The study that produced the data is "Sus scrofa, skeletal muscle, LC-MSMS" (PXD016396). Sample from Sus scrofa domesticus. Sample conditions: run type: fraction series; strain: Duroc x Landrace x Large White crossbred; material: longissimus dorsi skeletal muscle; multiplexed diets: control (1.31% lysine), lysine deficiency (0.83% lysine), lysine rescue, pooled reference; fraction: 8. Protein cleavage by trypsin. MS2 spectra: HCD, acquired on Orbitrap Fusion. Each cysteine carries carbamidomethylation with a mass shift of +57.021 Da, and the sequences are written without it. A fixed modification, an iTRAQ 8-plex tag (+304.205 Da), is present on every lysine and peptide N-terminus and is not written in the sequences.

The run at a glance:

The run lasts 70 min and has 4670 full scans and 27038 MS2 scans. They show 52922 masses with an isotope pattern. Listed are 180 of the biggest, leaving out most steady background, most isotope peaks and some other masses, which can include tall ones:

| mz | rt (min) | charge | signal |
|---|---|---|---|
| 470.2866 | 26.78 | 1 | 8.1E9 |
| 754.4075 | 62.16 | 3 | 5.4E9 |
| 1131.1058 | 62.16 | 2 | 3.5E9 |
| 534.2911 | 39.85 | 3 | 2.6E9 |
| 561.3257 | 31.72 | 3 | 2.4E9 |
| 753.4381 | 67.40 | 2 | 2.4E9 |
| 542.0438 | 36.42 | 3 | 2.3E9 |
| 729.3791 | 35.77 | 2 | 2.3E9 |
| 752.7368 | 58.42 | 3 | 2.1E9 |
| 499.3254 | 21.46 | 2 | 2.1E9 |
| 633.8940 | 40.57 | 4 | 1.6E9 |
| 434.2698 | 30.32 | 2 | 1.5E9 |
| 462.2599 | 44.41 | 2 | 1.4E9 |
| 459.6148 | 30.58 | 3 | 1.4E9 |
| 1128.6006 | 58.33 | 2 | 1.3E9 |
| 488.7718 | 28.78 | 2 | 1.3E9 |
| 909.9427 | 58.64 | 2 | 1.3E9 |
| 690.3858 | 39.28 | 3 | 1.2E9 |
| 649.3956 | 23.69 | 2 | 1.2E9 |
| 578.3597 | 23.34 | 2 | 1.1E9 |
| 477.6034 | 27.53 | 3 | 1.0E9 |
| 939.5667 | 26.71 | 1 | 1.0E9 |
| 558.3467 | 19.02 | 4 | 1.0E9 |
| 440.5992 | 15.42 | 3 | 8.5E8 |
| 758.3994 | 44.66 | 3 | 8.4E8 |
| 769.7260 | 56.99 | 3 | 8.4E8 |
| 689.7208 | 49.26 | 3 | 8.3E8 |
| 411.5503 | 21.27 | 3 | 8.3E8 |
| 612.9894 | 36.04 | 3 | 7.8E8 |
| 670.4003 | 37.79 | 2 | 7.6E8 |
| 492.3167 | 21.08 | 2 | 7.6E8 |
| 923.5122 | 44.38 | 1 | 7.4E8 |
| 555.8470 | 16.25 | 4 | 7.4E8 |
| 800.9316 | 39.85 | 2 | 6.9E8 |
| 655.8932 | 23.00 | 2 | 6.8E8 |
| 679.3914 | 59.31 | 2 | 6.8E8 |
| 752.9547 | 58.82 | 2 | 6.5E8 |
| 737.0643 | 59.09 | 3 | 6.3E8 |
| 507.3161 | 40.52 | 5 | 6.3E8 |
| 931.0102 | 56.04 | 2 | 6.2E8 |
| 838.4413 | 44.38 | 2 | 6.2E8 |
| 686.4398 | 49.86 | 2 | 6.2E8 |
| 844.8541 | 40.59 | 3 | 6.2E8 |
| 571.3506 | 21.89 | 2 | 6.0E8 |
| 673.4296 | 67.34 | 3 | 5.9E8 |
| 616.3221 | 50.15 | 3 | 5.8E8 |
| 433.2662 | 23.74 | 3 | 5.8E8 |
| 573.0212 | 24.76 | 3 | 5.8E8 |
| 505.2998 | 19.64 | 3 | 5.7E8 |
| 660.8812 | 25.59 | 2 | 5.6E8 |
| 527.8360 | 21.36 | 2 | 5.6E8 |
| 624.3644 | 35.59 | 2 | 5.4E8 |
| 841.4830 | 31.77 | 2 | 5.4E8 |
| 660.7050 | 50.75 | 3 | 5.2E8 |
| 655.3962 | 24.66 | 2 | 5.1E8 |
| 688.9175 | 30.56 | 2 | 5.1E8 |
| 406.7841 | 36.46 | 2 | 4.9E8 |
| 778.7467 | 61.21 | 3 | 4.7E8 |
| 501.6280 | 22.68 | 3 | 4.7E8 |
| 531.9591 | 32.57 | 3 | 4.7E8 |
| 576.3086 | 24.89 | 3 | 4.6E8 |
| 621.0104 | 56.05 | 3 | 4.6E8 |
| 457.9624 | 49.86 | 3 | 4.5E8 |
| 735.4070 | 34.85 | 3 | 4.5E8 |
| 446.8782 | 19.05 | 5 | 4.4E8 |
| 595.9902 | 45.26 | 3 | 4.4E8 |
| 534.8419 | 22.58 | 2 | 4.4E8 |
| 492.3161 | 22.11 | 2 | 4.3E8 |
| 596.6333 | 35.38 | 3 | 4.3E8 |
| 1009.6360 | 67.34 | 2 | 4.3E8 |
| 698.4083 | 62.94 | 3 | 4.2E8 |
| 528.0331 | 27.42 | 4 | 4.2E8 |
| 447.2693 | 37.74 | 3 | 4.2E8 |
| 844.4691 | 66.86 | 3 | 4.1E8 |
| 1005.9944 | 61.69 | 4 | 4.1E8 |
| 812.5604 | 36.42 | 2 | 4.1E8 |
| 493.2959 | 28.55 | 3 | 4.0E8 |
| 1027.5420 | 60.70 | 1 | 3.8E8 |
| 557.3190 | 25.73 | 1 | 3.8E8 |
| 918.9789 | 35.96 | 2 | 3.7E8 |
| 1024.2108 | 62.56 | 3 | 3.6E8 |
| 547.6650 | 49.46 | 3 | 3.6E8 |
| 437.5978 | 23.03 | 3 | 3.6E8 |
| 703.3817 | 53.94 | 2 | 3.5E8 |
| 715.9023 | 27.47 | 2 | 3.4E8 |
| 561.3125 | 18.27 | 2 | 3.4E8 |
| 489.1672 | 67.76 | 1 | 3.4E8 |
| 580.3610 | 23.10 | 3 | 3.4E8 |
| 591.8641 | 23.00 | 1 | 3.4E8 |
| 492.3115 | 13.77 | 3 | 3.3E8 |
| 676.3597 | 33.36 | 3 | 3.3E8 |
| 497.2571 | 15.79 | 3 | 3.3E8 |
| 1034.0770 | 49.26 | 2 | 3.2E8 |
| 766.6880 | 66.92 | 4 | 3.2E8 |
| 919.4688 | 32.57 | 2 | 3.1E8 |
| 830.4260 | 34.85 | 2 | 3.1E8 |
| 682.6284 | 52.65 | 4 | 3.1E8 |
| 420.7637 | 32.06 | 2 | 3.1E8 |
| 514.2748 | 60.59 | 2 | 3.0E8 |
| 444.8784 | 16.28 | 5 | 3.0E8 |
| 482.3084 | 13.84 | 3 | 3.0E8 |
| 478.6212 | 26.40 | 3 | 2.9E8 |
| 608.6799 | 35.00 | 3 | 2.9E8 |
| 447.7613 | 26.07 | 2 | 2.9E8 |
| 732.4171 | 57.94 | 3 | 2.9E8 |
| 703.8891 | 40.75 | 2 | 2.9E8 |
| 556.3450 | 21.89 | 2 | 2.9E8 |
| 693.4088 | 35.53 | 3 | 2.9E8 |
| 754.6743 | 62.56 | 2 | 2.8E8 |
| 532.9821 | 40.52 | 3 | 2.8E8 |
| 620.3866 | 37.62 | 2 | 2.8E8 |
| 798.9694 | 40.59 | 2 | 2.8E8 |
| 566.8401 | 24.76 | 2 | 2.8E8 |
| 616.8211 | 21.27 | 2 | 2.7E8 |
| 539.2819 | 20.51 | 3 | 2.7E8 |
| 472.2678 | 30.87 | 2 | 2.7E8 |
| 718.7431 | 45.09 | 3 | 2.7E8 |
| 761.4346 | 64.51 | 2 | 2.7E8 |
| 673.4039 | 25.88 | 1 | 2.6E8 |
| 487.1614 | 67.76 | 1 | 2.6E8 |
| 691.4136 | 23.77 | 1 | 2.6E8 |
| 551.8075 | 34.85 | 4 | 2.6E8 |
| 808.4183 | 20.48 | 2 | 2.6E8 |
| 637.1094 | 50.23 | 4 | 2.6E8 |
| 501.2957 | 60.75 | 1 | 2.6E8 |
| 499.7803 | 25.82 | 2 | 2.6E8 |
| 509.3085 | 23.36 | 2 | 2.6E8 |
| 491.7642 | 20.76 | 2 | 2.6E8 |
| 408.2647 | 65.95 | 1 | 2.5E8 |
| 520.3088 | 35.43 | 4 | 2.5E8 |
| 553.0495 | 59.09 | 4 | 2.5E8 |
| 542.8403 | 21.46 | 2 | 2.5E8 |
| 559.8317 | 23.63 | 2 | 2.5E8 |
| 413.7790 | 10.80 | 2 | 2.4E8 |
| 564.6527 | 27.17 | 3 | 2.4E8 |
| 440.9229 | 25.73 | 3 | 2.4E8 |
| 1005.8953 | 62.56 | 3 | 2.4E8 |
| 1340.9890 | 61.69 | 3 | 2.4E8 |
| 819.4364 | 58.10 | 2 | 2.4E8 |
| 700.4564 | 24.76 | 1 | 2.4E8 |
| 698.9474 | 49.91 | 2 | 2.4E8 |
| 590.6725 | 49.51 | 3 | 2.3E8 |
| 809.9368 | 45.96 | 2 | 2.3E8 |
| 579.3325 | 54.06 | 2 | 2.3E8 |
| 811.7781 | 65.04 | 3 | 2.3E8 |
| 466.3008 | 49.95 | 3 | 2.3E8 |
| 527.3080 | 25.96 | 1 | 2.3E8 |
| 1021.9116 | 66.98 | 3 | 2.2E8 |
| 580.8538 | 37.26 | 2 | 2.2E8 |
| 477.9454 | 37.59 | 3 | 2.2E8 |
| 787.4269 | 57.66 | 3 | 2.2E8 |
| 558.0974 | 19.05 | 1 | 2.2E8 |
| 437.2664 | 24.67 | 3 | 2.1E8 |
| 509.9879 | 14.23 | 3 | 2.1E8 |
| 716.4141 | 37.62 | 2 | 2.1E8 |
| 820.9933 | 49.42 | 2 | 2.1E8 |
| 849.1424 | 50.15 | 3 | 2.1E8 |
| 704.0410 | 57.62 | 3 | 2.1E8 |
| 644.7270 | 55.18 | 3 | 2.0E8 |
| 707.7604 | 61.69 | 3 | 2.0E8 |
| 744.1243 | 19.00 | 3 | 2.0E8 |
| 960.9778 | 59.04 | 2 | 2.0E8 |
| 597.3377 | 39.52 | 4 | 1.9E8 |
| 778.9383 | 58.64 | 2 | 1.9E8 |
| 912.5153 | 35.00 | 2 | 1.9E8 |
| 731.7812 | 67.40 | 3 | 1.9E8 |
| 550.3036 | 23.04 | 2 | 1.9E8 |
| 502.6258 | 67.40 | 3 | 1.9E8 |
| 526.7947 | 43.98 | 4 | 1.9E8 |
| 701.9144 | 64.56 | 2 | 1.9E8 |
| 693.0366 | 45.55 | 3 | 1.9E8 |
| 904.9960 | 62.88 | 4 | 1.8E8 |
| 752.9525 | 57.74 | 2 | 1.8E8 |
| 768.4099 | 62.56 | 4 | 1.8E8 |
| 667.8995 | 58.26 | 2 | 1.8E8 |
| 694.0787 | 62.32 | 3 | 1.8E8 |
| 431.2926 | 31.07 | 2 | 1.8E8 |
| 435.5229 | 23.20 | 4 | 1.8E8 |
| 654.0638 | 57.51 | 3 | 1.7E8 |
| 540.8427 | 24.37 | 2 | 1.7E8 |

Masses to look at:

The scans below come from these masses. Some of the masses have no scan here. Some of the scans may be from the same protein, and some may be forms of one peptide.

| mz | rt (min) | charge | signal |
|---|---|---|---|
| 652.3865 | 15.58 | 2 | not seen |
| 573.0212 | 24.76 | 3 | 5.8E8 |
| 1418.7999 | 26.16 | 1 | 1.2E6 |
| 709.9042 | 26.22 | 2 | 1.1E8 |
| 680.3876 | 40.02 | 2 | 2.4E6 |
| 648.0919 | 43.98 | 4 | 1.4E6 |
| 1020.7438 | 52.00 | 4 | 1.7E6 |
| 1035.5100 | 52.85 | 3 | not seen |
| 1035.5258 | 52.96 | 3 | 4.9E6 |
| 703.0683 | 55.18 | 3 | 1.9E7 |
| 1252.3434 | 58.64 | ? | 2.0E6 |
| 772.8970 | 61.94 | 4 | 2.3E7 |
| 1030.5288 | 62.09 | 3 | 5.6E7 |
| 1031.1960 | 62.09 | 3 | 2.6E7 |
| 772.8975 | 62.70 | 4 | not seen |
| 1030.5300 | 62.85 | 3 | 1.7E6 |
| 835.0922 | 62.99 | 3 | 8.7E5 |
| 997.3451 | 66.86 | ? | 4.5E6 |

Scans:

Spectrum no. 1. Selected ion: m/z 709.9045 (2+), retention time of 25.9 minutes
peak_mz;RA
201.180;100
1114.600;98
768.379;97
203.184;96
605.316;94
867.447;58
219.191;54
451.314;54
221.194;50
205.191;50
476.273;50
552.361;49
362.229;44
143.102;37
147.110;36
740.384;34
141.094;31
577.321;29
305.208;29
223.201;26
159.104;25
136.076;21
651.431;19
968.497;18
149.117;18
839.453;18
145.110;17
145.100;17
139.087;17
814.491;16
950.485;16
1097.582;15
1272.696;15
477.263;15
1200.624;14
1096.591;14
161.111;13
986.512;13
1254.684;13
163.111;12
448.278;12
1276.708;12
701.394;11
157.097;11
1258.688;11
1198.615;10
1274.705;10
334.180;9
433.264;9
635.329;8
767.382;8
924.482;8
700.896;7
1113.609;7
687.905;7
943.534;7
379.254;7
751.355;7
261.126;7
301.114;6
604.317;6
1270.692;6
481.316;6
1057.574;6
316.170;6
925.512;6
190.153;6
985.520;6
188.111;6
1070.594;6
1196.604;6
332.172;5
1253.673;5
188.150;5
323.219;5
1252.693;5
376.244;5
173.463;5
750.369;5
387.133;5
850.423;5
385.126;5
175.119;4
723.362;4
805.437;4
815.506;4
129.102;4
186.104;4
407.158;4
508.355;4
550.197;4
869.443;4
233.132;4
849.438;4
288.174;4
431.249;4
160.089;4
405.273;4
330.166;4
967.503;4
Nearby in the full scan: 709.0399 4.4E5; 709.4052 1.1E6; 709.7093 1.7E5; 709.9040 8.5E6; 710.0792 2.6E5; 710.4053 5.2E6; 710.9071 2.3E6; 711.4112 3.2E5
Candidate peptides:
1. GNEYVTK - 99%
From: Myosin-2 (MYH2, Q9TV63) (or a close relative)
Matched peaks: y1 (451.314) | y2 (552.361) | y3 (651.431) | y4 (814.491) | y5 (943.534) | y6 (1057.574) | b1 (362.229) | b2 (476.273) | b3 (605.316) | b4 (768.379) | b5 (867.447) | b6 (968.497) | y5-H2O (925.512) | b4-H2O (750.369) | b4-NH3 (751.355) | b5-H2O (849.438) | b5-NH3 (850.423) | b6-H2O (950.485) | a2 (448.278) | a3 (577.321) | a4 (740.384) | a5 (839.453) | precursor-H2O^2 (700.896) | precursor-NH3^2 (701.394) | imm Y (136.076) | cleaved tag (305.208)

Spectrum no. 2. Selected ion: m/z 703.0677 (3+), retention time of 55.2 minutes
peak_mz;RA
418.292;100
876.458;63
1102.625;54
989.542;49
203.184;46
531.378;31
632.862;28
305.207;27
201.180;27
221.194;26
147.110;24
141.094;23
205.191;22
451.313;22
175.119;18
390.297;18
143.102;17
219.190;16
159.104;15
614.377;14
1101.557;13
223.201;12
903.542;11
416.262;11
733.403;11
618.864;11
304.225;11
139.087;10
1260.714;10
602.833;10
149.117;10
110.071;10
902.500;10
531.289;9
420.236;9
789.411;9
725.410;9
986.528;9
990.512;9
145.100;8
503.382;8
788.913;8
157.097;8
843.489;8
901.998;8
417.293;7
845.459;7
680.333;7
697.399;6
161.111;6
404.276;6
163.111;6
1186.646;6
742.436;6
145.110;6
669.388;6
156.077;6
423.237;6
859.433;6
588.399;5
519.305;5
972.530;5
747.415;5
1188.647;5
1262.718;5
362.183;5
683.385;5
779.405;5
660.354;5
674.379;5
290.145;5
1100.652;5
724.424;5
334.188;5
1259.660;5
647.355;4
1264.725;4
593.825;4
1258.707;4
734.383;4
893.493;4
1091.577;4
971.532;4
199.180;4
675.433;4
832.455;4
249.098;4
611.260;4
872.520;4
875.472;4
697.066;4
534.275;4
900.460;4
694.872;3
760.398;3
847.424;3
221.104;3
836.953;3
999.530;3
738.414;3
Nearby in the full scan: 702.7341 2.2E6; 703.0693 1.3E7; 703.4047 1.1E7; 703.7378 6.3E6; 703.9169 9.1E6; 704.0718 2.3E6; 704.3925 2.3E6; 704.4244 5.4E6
Candidate peptides:
1. LLASIDID(-h2o)HTQYK - 30%
2. LLASID(-h2o)IDHTQYK - 30%
3. LLAS(-h2o)IDIDHTQYK - 25%
These differ only in where the modification sits.
From: Myosin-2 (MYH2, Q9TV63)
Matched peaks for the first candidate: y1 (451.313) | y2 (614.377) | y3 (742.436) | y4 (843.489) | y11^2 (788.913) | y12^2 (845.459) | b1 (418.292) | b2 (531.378) | b9 (1264.725) | b9^2 (632.862) | b10^2 (683.385) | b11^2 (747.415) | y3-H2O (724.424) | y3-NH3 (725.410) | y12-NH3^2 (836.953) | b10-H2O^2 (674.379) | b11-H2O^2 (738.414) | a1 (390.297) | a2 (503.382) | precursor-H2O^3 (697.066) | precursor-NH3^3 (697.399) | imm H (110.071) | y11^2 13C (789.411)

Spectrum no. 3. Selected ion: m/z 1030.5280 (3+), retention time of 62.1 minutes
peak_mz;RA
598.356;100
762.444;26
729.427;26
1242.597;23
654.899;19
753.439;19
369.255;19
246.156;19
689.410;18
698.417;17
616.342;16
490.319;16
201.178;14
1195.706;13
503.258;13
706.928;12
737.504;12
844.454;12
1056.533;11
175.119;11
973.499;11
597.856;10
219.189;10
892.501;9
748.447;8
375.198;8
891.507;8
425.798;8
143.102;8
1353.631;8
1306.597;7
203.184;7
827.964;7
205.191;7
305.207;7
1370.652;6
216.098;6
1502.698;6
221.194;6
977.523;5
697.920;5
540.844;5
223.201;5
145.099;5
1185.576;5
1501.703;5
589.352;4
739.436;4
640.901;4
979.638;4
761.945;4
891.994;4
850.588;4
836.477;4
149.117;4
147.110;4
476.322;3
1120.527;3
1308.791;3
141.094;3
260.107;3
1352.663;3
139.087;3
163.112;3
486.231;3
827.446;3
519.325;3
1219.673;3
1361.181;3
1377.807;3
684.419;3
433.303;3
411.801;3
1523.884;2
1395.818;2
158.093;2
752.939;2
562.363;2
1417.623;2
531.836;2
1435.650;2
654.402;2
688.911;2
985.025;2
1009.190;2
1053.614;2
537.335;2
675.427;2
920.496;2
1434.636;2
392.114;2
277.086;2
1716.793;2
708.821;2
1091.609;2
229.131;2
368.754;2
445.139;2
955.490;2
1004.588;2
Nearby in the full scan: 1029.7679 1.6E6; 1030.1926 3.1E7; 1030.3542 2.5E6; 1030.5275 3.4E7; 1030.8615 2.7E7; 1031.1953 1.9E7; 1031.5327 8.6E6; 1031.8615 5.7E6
Candidate peptides:
1. KLETDISQMQGEM(ox)EDILQEAR picked at isotope +1 - 99%
From: Myosin-2 (MYH2, Q9TV63)
Matched peaks: y1 (175.119) | y2 (246.156) | y3 (375.198) | y4 (503.258) | y5 (616.342) | y6 (729.427) | y7 (844.454) | y8 (973.499) | y9 (1120.527) | y11 (1306.597) | y12 (1434.636) | b1 (737.504) | b1^2 (369.255) | b2 (850.588) | b2^2 (425.798) | b3 (979.638) | b3^2 (490.319) | b4^2 (540.844) | b5 (1195.706) | b5^2 (598.356) | b6 (1308.791) | b6^2 (654.899) | b7 (1395.818) | b7^2 (698.417) | b8 (1523.884) | b8^2 (762.444) | b9^2 (827.964) | b10^2 (891.994) | b11^2 (920.496) | b12^2 (985.025) | y1-NH3 (158.093) | y2-NH3 (229.131) | y4-NH3 (486.231) | y8-H2O (955.490) | y9-CH4SO (1056.533) | y10-CH4SO (1185.576) | y11-CH4SO (1242.597) | y12-CH4SO (1370.652) | y12-NH3 (1417.623) | y12-H2O^2 (708.821) | b4-H2O^2 (531.836) | b5-H2O^2 (589.352) | b7-H2O (1377.807) | b7-H2O^2 (689.410) | b8-H2O^2 (753.439) | internal SQ (216.098) | internal QM (260.107) | internal EM(ox) (277.086) | b10^2 13C (892.501) | y12 13C (1435.650)

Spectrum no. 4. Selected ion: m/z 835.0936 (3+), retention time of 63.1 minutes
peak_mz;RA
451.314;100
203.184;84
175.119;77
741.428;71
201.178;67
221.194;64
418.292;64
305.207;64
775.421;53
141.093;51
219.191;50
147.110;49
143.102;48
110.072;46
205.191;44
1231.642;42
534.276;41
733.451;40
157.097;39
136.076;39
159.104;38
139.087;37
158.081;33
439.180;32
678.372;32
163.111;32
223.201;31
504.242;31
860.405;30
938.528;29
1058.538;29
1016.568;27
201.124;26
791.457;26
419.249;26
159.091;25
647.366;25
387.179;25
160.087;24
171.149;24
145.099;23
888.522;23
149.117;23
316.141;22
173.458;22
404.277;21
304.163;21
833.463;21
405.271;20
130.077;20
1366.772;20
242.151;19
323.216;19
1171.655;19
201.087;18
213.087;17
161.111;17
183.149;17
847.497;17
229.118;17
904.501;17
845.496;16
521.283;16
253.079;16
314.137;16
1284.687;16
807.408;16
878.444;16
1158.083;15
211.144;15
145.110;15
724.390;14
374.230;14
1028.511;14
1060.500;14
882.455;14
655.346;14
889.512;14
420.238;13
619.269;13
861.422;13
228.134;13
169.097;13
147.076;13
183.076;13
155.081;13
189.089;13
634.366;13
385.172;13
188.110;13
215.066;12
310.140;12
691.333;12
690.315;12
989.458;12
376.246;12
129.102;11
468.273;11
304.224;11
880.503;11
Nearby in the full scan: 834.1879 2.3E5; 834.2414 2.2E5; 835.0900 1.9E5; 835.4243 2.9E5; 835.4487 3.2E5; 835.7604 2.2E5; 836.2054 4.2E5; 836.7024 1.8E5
Candidate peptides:
1. NDLQLQVQAEAEGLADAEER - 99%
From: Myosin-2 (MYH2, Q9TV63)
Matched peaks: y1 (175.119) | y2 (304.163) | y4 (504.242) | y5 (619.269) | y5^2 (310.140) | y6 (690.315) | y8 (860.405) | y9 (989.458) | y10 (1060.500) | b1 (419.249) | b2 (534.276) | b3 (647.366) | b4 (775.421) | b5 (888.522) | b6 (1016.568)

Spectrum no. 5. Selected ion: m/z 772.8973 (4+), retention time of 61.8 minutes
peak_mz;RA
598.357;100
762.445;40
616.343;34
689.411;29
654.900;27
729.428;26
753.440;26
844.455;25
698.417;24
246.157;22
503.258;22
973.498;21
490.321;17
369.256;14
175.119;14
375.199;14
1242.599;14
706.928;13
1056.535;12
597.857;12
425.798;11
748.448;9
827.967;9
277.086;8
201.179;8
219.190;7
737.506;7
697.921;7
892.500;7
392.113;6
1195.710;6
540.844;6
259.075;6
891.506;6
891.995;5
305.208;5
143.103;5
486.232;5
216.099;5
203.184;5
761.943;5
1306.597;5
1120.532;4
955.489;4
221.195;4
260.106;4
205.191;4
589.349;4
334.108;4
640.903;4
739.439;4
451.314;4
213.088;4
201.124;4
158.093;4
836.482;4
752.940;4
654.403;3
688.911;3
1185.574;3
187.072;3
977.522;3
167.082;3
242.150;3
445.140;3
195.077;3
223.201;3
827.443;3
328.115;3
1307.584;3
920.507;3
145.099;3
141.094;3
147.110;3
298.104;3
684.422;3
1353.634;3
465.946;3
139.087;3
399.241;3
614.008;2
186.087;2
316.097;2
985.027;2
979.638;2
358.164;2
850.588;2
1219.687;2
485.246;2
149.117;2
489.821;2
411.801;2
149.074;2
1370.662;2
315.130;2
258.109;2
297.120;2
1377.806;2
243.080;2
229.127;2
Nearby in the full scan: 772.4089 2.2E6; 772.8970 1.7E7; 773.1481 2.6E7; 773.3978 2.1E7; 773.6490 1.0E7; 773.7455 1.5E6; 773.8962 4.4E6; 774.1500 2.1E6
Candidate peptides:
1. KLETDISQMQGEM(ox)EDILQEAR - 99%
From: Myosin-2 (MYH2, Q9TV63)
Matched peaks: y1 (175.119) | y2 (246.157) | y3 (375.199) | y4 (503.258) | y5 (616.343) | y6 (729.428) | y7 (844.455) | y8 (973.498) | y9 (1120.532) | y11 (1306.597) | b1 (737.506) | b1^2 (369.256) | b2 (850.588) | b2^2 (425.798) | b3 (979.638) | b3^2 (490.321) | b4^2 (540.844) | b5 (1195.710) | b5^2 (598.357) | b6^2 (654.900) | b7^2 (698.417) | b8^2 (762.445) | b9^2 (827.967) | b10^2 (891.995) | b11^2 (920.507) | b12^2 (985.027) | y1-NH3 (158.093) | y2-NH3 (229.127) | y4-H2O (485.246) | y4-NH3 (486.232) | y8-H2O (955.489) | y9-CH4SO (1056.535) | y10-CH4SO (1185.574) | y11-CH4SO (1242.599) | b5-H2O^2 (589.349) | b7-H2O (1377.806) | b7-H2O^2 (689.411) | b8-H2O^2 (753.440) | internal QG (186.087) | internal GE (187.072) | internal IS (201.124) | internal SQ (216.099) | internal LQ (242.150) | internal QE (258.109) | internal EM(ox)-H2O (259.075) | internal QM (260.106) | internal EM(ox) (277.086) | internal QGE-H2O (297.120) | internal QGE (315.130) | internal GEM(ox)-H2O (316.097) | internal GEM(ox) (334.108) | internal M(ox)ED (392.113) | b10^2 13C (892.500)

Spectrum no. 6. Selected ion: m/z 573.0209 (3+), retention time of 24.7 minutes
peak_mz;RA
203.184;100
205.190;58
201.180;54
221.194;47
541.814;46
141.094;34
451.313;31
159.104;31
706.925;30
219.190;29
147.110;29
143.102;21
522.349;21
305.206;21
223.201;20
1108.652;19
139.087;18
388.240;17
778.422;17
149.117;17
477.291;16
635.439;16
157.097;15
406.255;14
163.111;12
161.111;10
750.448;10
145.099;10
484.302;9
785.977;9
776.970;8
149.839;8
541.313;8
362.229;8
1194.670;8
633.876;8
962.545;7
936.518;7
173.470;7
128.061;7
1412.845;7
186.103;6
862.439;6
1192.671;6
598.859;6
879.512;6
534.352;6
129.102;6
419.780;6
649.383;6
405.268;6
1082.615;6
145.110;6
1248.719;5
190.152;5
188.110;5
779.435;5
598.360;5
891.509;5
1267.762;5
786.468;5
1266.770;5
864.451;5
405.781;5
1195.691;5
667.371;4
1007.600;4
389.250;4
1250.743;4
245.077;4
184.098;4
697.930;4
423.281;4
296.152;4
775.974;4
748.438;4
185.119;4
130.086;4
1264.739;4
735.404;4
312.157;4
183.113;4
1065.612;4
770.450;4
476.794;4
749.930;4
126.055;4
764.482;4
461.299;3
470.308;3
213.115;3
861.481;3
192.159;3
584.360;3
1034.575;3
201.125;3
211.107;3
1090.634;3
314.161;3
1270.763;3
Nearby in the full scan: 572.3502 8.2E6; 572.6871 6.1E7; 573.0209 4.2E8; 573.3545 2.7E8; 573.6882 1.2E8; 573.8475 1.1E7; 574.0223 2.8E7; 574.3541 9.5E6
Candidate peptides:
1. TKEDLAK - 65%
2. TKDELAK - 15%
Another sequence also explains some of the peaks.
From: Myosin-4 (MYH4, Q9TV62), if the peptide is right
Matched peaks for the first candidate: y1 (451.313) | y2 (522.349) | y3 (635.439) | y4 (750.448) | y5 (879.512) | b1 (406.255) | b2^2 (419.780) | b3^2 (484.302) | b4 (1082.615) | b4^2 (541.814) | b5 (1195.691) | b5^2 (598.360) | b6 (1266.770) | b6^2 (633.876) | y5-H2O (861.481) | b4-NH3 (1065.612) | b6-H2O (1248.719) | b5^2 13C (598.859)

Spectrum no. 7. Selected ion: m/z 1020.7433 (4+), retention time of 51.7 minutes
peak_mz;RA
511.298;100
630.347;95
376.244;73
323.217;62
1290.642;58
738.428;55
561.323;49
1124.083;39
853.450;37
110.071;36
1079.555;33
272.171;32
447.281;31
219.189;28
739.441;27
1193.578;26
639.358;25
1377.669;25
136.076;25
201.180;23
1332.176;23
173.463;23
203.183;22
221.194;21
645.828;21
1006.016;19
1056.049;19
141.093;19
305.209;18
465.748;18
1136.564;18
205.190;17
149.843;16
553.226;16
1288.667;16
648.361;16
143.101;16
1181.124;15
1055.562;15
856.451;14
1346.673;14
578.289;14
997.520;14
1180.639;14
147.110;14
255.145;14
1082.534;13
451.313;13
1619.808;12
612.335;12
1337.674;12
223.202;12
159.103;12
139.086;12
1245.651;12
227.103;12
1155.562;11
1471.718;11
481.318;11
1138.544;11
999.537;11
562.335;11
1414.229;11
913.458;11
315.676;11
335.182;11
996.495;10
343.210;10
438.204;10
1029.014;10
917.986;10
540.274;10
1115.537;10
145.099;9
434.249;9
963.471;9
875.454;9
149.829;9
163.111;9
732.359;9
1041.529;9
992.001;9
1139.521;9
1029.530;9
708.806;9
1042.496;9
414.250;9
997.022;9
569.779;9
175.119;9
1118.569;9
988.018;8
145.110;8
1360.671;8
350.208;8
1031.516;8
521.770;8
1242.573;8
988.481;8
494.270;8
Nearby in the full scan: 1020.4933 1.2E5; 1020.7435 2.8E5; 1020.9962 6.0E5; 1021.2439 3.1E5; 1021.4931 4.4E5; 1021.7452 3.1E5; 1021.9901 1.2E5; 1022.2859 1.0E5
Candidate peptides: unassigned

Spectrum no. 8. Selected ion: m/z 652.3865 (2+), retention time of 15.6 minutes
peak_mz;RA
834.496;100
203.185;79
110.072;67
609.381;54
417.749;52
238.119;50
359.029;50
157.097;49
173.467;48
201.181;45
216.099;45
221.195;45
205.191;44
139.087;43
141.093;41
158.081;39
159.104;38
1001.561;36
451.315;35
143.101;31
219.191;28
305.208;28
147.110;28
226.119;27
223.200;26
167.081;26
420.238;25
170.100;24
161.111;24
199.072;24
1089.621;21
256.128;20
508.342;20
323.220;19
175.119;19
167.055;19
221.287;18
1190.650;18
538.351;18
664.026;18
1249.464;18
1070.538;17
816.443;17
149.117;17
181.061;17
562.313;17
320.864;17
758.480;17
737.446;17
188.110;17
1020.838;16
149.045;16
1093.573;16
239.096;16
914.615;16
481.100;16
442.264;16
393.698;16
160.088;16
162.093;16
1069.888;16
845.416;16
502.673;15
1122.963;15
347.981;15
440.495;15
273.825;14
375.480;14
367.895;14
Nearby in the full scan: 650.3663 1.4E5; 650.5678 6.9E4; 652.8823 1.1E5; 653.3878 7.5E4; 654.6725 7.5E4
Candidate peptides: no confident match

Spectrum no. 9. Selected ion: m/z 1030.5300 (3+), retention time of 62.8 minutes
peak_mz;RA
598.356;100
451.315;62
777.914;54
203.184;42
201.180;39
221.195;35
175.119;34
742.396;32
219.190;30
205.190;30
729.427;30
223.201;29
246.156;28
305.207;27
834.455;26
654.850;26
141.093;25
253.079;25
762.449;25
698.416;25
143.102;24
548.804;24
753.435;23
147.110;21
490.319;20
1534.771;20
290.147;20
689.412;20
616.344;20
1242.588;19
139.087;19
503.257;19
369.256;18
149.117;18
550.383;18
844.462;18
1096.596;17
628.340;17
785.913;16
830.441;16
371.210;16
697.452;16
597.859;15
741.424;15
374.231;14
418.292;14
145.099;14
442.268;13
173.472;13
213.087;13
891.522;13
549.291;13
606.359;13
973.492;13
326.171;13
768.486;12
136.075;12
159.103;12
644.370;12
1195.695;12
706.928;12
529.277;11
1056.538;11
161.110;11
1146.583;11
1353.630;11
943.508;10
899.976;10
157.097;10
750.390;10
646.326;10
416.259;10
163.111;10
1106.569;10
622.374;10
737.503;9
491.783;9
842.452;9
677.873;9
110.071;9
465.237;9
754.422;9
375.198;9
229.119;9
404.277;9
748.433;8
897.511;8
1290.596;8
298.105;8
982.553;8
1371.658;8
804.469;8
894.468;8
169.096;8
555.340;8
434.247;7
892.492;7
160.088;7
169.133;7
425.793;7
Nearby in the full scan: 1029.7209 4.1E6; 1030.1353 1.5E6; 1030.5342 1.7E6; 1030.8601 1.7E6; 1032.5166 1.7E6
Candidate peptides:
1. KLETDISQM(ox)QGEMEDILQEAR picked at isotope +1 - 95%
From: Myosin-2 (MYH2, Q9TV63)
Matched peaks: y1 (175.119) | y2 (246.156) | y3 (375.198) | y4 (503.257) | y5 (616.344) | y6 (729.427) | y7 (844.462) | y8 (973.492) | y11 (1290.596) | b1 (737.503) | b1^2 (369.256) | b3^2 (490.319) | b5 (1195.695) | b5^2 (598.356) | b7^2 (698.416) | b8^2 (762.449) | b7-H2O^2 (689.412) | b8-H2O^2 (753.435)

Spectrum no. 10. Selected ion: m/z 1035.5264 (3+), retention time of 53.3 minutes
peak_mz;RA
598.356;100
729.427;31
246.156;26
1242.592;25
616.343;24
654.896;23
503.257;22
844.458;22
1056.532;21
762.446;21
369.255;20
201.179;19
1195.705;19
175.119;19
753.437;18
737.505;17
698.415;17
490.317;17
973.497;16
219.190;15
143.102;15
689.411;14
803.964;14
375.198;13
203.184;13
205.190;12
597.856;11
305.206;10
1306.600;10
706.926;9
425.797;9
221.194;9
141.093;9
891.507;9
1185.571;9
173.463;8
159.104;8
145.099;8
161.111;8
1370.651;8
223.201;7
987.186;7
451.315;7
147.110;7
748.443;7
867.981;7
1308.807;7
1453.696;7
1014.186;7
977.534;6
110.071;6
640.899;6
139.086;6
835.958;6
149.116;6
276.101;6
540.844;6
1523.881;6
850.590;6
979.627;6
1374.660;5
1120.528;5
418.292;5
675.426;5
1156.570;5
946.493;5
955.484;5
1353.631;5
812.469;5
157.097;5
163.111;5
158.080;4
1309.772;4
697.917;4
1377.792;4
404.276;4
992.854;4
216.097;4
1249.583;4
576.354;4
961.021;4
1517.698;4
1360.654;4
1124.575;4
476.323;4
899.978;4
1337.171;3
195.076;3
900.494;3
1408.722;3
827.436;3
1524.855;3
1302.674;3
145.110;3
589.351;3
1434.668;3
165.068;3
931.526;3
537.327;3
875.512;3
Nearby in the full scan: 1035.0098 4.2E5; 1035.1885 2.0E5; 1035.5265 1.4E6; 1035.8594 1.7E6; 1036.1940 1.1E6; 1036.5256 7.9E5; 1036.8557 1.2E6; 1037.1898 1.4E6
Relative to scan 5, this peptide measures about 16.00 Da heavier. The peaks in common include scan 5's y3, y4, y5, y6, y7, y8, y9 and y11. Moved by the same mass, divided by the ion's charge: that scan's b9^2 to 835.958, b10^2 to 899.978.
Candidate peptides:
1. KLETDISQM(ox)QGEM(ox)EDILQEAR - 99%
From: Myosin-2 (MYH2, Q9TV63)
Matched peaks: y1 (175.119) | y2 (246.156) | y3 (375.198) | y4 (503.257) | y5 (616.343) | y6 (729.427) | y7 (844.458) | y8 (973.497) | y9 (1120.528) | y10 (1249.583) | y11 (1306.600) | y12 (1434.668) | b1 (737.505) | b1^2 (369.255) | b2 (850.590) | b2^2 (425.797) | b3 (979.627) | b3^2 (490.317) | b4^2 (540.844) | b5 (1195.705) | b5^2 (598.356) | b6 (1308.807) | b6^2 (654.896) | b7^2 (698.415) | b8 (1523.881) | b8^2 (762.446) | b9^2 (835.958) | b10^2 (899.978) | y7-NH3 (827.436) | y8-H2O (955.484) | y9-CH4SO (1056.532) | y10-CH4SO (1185.571) | y11-CH4SO (1242.592) | y12-CH4SO (1370.651) | b5-H2O^2 (589.351) | b7-H2O^2 (689.411) | b8-H2O^2 (753.437) | precursor-CH4SO^3 (1014.186) | internal SQ (216.097) | internal QM(ox) (276.101)

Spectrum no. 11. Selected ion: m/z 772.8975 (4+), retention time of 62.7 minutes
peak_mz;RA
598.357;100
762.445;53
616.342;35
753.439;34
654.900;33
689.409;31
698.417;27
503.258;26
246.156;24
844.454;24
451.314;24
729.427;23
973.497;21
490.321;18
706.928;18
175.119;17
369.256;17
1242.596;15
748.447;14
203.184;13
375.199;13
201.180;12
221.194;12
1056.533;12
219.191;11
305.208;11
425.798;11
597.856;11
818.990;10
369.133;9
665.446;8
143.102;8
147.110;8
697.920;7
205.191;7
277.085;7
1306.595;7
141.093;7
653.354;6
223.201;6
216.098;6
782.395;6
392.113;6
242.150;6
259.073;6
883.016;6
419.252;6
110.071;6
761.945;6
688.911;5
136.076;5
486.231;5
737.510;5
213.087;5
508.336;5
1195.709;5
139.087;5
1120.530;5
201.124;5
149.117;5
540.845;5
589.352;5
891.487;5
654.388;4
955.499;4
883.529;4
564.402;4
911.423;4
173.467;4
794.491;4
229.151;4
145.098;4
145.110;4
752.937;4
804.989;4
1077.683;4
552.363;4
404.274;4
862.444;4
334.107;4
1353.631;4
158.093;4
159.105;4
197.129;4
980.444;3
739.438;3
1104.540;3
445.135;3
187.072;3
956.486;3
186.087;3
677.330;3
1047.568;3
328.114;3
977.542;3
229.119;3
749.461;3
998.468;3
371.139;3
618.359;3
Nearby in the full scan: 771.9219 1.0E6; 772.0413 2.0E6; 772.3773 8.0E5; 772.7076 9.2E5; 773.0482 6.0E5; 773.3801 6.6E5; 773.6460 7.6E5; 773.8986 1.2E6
The same precursor as scan 5. The peaks in common include scan 5's y3, y4, y5, y6, y7, y8, y9 and y11.
Candidate peptides:
1. KLETDISQMQGEM(ox)EDILQEAR - 95%
From: Myosin-2 (MYH2, Q9TV63)
Matched peaks: y1 (175.119) | y2 (246.156) | y3 (375.199) | y4 (503.258) | y5 (616.342) | y6 (729.427) | y7 (844.454) | y8 (973.497) | y9 (1120.530) | y11 (1306.595) | b1 (737.510) | b1^2 (369.256) | b2^2 (425.798) | b3^2 (490.321) | b4^2 (540.845) | b5 (1195.709) | b5^2 (598.357) | b6^2 (654.900) | b7^2 (698.417) | b8^2 (762.445) | y1-NH3 (158.093) | y4-NH3 (486.231) | y8-H2O (955.499) | y9-CH4SO (1056.533) | y11-CH4SO (1242.596) | b5-H2O^2 (589.352) | b7-H2O^2 (689.409) | b8-H2O^2 (753.439) | internal QG (186.087) | internal GE (187.072) | internal IS (201.124) | internal SQ (216.098) | internal DI (229.119) | internal LQ (242.150) | internal EM(ox)-H2O (259.073) | internal EM(ox) (277.085) | internal GEM(ox) (334.107) | internal M(ox)ED (392.113)

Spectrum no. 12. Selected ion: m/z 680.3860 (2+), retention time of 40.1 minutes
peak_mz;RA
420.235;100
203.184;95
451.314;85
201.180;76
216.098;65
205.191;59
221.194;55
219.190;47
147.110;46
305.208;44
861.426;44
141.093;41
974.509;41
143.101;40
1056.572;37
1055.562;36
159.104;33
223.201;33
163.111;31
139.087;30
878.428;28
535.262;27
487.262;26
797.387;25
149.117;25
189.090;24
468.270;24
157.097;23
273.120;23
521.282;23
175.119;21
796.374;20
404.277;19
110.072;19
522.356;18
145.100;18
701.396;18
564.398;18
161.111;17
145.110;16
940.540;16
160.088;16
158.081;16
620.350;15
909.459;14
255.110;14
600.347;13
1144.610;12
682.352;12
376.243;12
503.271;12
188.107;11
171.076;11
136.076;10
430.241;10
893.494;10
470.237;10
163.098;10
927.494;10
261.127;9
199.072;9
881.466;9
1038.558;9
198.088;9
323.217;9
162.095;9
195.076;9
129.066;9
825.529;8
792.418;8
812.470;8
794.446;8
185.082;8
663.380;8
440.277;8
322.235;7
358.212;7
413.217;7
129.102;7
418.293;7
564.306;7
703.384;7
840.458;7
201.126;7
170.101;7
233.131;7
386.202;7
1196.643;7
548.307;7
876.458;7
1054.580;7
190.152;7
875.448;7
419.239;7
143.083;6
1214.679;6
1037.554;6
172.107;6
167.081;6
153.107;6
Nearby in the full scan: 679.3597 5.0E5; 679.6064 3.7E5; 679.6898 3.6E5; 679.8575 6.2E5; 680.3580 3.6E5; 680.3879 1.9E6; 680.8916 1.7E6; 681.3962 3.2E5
Candidate peptides: no reliable match

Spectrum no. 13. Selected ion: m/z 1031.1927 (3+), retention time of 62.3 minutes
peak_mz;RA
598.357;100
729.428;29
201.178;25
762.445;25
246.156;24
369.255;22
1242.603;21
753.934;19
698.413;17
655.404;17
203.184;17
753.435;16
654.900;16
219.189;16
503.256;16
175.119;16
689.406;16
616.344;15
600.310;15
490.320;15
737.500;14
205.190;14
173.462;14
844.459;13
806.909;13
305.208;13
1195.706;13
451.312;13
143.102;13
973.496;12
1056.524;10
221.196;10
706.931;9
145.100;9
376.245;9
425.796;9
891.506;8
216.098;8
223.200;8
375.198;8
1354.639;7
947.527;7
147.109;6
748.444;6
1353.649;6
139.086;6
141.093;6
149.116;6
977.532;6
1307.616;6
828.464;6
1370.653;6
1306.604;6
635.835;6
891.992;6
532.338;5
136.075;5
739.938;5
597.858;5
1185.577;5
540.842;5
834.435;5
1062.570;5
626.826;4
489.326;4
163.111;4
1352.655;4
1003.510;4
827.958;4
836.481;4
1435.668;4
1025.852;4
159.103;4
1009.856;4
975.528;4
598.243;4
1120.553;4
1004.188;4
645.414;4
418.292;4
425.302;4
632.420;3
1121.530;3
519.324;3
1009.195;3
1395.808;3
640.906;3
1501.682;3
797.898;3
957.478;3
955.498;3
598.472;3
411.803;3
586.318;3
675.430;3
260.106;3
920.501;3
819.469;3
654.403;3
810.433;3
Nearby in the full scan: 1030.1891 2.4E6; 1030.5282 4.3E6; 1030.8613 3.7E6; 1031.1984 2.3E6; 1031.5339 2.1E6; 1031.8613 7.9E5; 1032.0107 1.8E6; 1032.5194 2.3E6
Candidate peptides:
1. KLETDISQMQGEM(ox)EDILQEAR picked at isotope +3 - 99%
From: Myosin-2 (MYH2, Q9TV63)
Matched peaks: y1 (175.119) | y2 (246.156) | y3 (375.198) | y4 (503.256) | y5 (616.344) | y6 (729.428) | y7 (844.459) | y8 (973.496) | y11 (1306.604) | b1 (737.500) | b1^2 (369.255) | b2^2 (425.796) | b3^2 (490.320) | b4^2 (540.842) | b5 (1195.706) | b5^2 (598.357) | b6^2 (654.900) | b7 (1395.808) | b7^2 (698.413) | b8^2 (762.445) | b9^2 (827.958) | b10^2 (891.992) | b11^2 (920.501) | y8-H2O (955.498) | y9-CH4SO (1056.524) | y12-CH4SO (1370.653) | y13-CH4SO (1501.682) | b4-NH3^2 (532.338) | b7-H2O^2 (689.406) | b8-H2O^2 (753.435) | b8-NH3^2 (753.934) | b9-NH3^2 (819.469) | internal SQ (216.098) | internal QM (260.106) | b6^2 13C (655.404) | b9^2 13C (828.464) | y11 13C (1307.616)

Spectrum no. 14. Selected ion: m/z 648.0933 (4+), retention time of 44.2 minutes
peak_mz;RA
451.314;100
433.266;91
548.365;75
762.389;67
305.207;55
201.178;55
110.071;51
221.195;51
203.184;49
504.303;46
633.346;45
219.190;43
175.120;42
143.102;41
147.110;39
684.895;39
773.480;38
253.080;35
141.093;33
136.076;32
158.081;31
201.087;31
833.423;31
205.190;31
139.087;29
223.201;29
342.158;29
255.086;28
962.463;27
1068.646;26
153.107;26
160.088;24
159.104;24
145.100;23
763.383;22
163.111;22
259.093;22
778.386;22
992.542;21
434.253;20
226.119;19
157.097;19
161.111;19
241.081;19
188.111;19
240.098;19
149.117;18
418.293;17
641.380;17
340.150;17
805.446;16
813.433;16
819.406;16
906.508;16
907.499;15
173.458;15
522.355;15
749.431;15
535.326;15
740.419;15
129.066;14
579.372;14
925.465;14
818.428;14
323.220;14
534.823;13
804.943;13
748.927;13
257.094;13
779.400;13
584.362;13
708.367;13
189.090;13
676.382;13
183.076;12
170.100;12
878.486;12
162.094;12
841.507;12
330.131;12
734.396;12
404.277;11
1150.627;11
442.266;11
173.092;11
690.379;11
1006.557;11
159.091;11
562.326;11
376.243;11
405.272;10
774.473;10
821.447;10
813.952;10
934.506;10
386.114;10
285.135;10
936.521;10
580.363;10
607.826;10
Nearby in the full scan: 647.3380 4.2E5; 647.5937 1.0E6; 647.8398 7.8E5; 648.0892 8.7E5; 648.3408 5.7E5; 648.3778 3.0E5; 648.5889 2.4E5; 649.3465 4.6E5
Candidate peptides:
1. QAEEAEEQSNTNLSKFR - 75%
From: Myosin-2 (MYH2, Q9TV63), if the peptide is right
Matched peaks: y1 (175.120) | y4 (841.507) | y6 (1068.646) | y6^2 (534.823) | b1 (433.266) | b2 (504.303) | b3 (633.346) | b4 (762.389) | b5 (833.423) | b6 (962.463) | a1 (405.272) | a4 (734.396) | y6^2 13C (535.326)

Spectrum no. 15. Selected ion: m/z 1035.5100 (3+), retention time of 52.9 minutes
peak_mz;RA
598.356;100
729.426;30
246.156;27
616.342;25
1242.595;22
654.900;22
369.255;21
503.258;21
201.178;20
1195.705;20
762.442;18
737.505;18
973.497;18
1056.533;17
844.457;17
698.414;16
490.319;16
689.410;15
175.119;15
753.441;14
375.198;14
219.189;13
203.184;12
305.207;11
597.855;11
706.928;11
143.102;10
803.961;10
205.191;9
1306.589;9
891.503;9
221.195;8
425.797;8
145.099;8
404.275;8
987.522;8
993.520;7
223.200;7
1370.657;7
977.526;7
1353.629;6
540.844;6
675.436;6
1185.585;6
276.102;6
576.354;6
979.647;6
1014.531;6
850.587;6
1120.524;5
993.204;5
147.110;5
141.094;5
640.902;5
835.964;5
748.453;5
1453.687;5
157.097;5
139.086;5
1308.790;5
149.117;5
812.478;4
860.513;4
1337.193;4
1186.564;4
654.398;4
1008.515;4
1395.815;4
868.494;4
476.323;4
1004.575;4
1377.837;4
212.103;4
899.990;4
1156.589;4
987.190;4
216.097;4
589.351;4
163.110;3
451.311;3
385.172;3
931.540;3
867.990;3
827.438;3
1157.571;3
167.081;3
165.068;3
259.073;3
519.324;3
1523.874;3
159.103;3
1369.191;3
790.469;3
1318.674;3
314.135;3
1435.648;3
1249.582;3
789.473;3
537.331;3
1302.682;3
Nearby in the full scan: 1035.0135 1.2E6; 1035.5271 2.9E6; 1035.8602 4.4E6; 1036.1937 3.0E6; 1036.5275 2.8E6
The same precursor as scan 10 and at about the same time. Shared peaks include scan 10's y4, y5, y6, y7, y8, y9, y10 and y11.
Candidate peptides:
1. KLETDISQM(ox)QGEM(ox)EDILQEAR - 90%
From: Myosin-2 (MYH2, Q9TV63)
Matched peaks: y1 (175.119) | y2 (246.156) | y3 (375.198) | y4 (503.258) | y5 (616.342) | y6 (729.426) | y7 (844.457) | y8 (973.497) | y9 (1120.524) | y10 (1249.582) | y11 (1306.589) | b1 (737.505) | b1^2 (369.255) | b2 (850.587) | b2^2 (425.797) | b3 (979.647) | b3^2 (490.319) | b4^2 (540.844) | b5 (1195.705) | b5^2 (598.356) | b6 (1308.790) | b6^2 (654.900) | b7 (1395.815) | b7^2 (698.414) | b8 (1523.874) | b8^2 (762.442) | b9^2 (835.964) | b10^2 (899.990) | y7-NH3 (827.438) | y9-CH4SO (1056.533) | y11-CH4SO (1242.595) | b5-H2O^2 (589.351) | b7-H2O (1377.837) | b7-H2O^2 (689.410) | b8-H2O^2 (753.441) | internal SQ (216.097) | internal QM(ox) (276.102)

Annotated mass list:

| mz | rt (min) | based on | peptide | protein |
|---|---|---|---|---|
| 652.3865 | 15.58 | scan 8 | not assigned | - |
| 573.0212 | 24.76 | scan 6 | TKEDLAK (uncertain) | MYH4, if the peptide is right |
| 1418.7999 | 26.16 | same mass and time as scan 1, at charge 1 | GNEYVTK | MYH2 (or a close relative) |
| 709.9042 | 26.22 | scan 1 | GNEYVTK | MYH2 (or a close relative) |
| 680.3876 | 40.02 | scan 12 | not assigned | - |
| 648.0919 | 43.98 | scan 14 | QAEEAEEQSNTNLSKFR (uncertain) | MYH2, if the peptide is right |
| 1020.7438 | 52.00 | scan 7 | not assigned | - |
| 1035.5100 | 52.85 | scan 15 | KLETDISQM(ox)QGEM(ox)EDILQEAR | MYH2 |
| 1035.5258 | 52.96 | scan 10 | KLETDISQM(ox)QGEM(ox)EDILQEAR | MYH2 |
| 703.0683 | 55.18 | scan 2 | LLASIDID(-h2o)HTQYK (site uncertain) | MYH2 |
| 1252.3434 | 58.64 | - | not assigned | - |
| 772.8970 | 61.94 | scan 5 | KLETDISQMQGEM(ox)EDILQEAR | MYH2 |
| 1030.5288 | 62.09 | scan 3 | KLETDISQMQGEM(ox)EDILQEAR picked at isotope +1 | MYH2 |
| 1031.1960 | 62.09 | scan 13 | KLETDISQMQGEM(ox)EDILQEAR picked at isotope +3 | MYH2 |
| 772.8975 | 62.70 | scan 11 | KLETDISQMQGEM(ox)EDILQEAR | MYH2 |
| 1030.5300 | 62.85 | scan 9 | KLETDISQM(ox)QGEMEDILQEAR picked at isotope +1 | MYH2 |
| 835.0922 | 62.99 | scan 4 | NDLQLQVQAEAEGLADAEER | MYH2 |
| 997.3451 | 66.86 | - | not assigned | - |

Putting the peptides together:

- Scans 1, 2, 3, 4, 5, 9, 10, 11, 13 and 15: 4 peptides of Myosin-2 (MYH2, Q9TV63). These scans cover residues 410-416, 749-761, 889-908 and 1733-1753 of its 1939 residues. 1 of the peptides could also come from a close relative. Scan 14 may belong here too.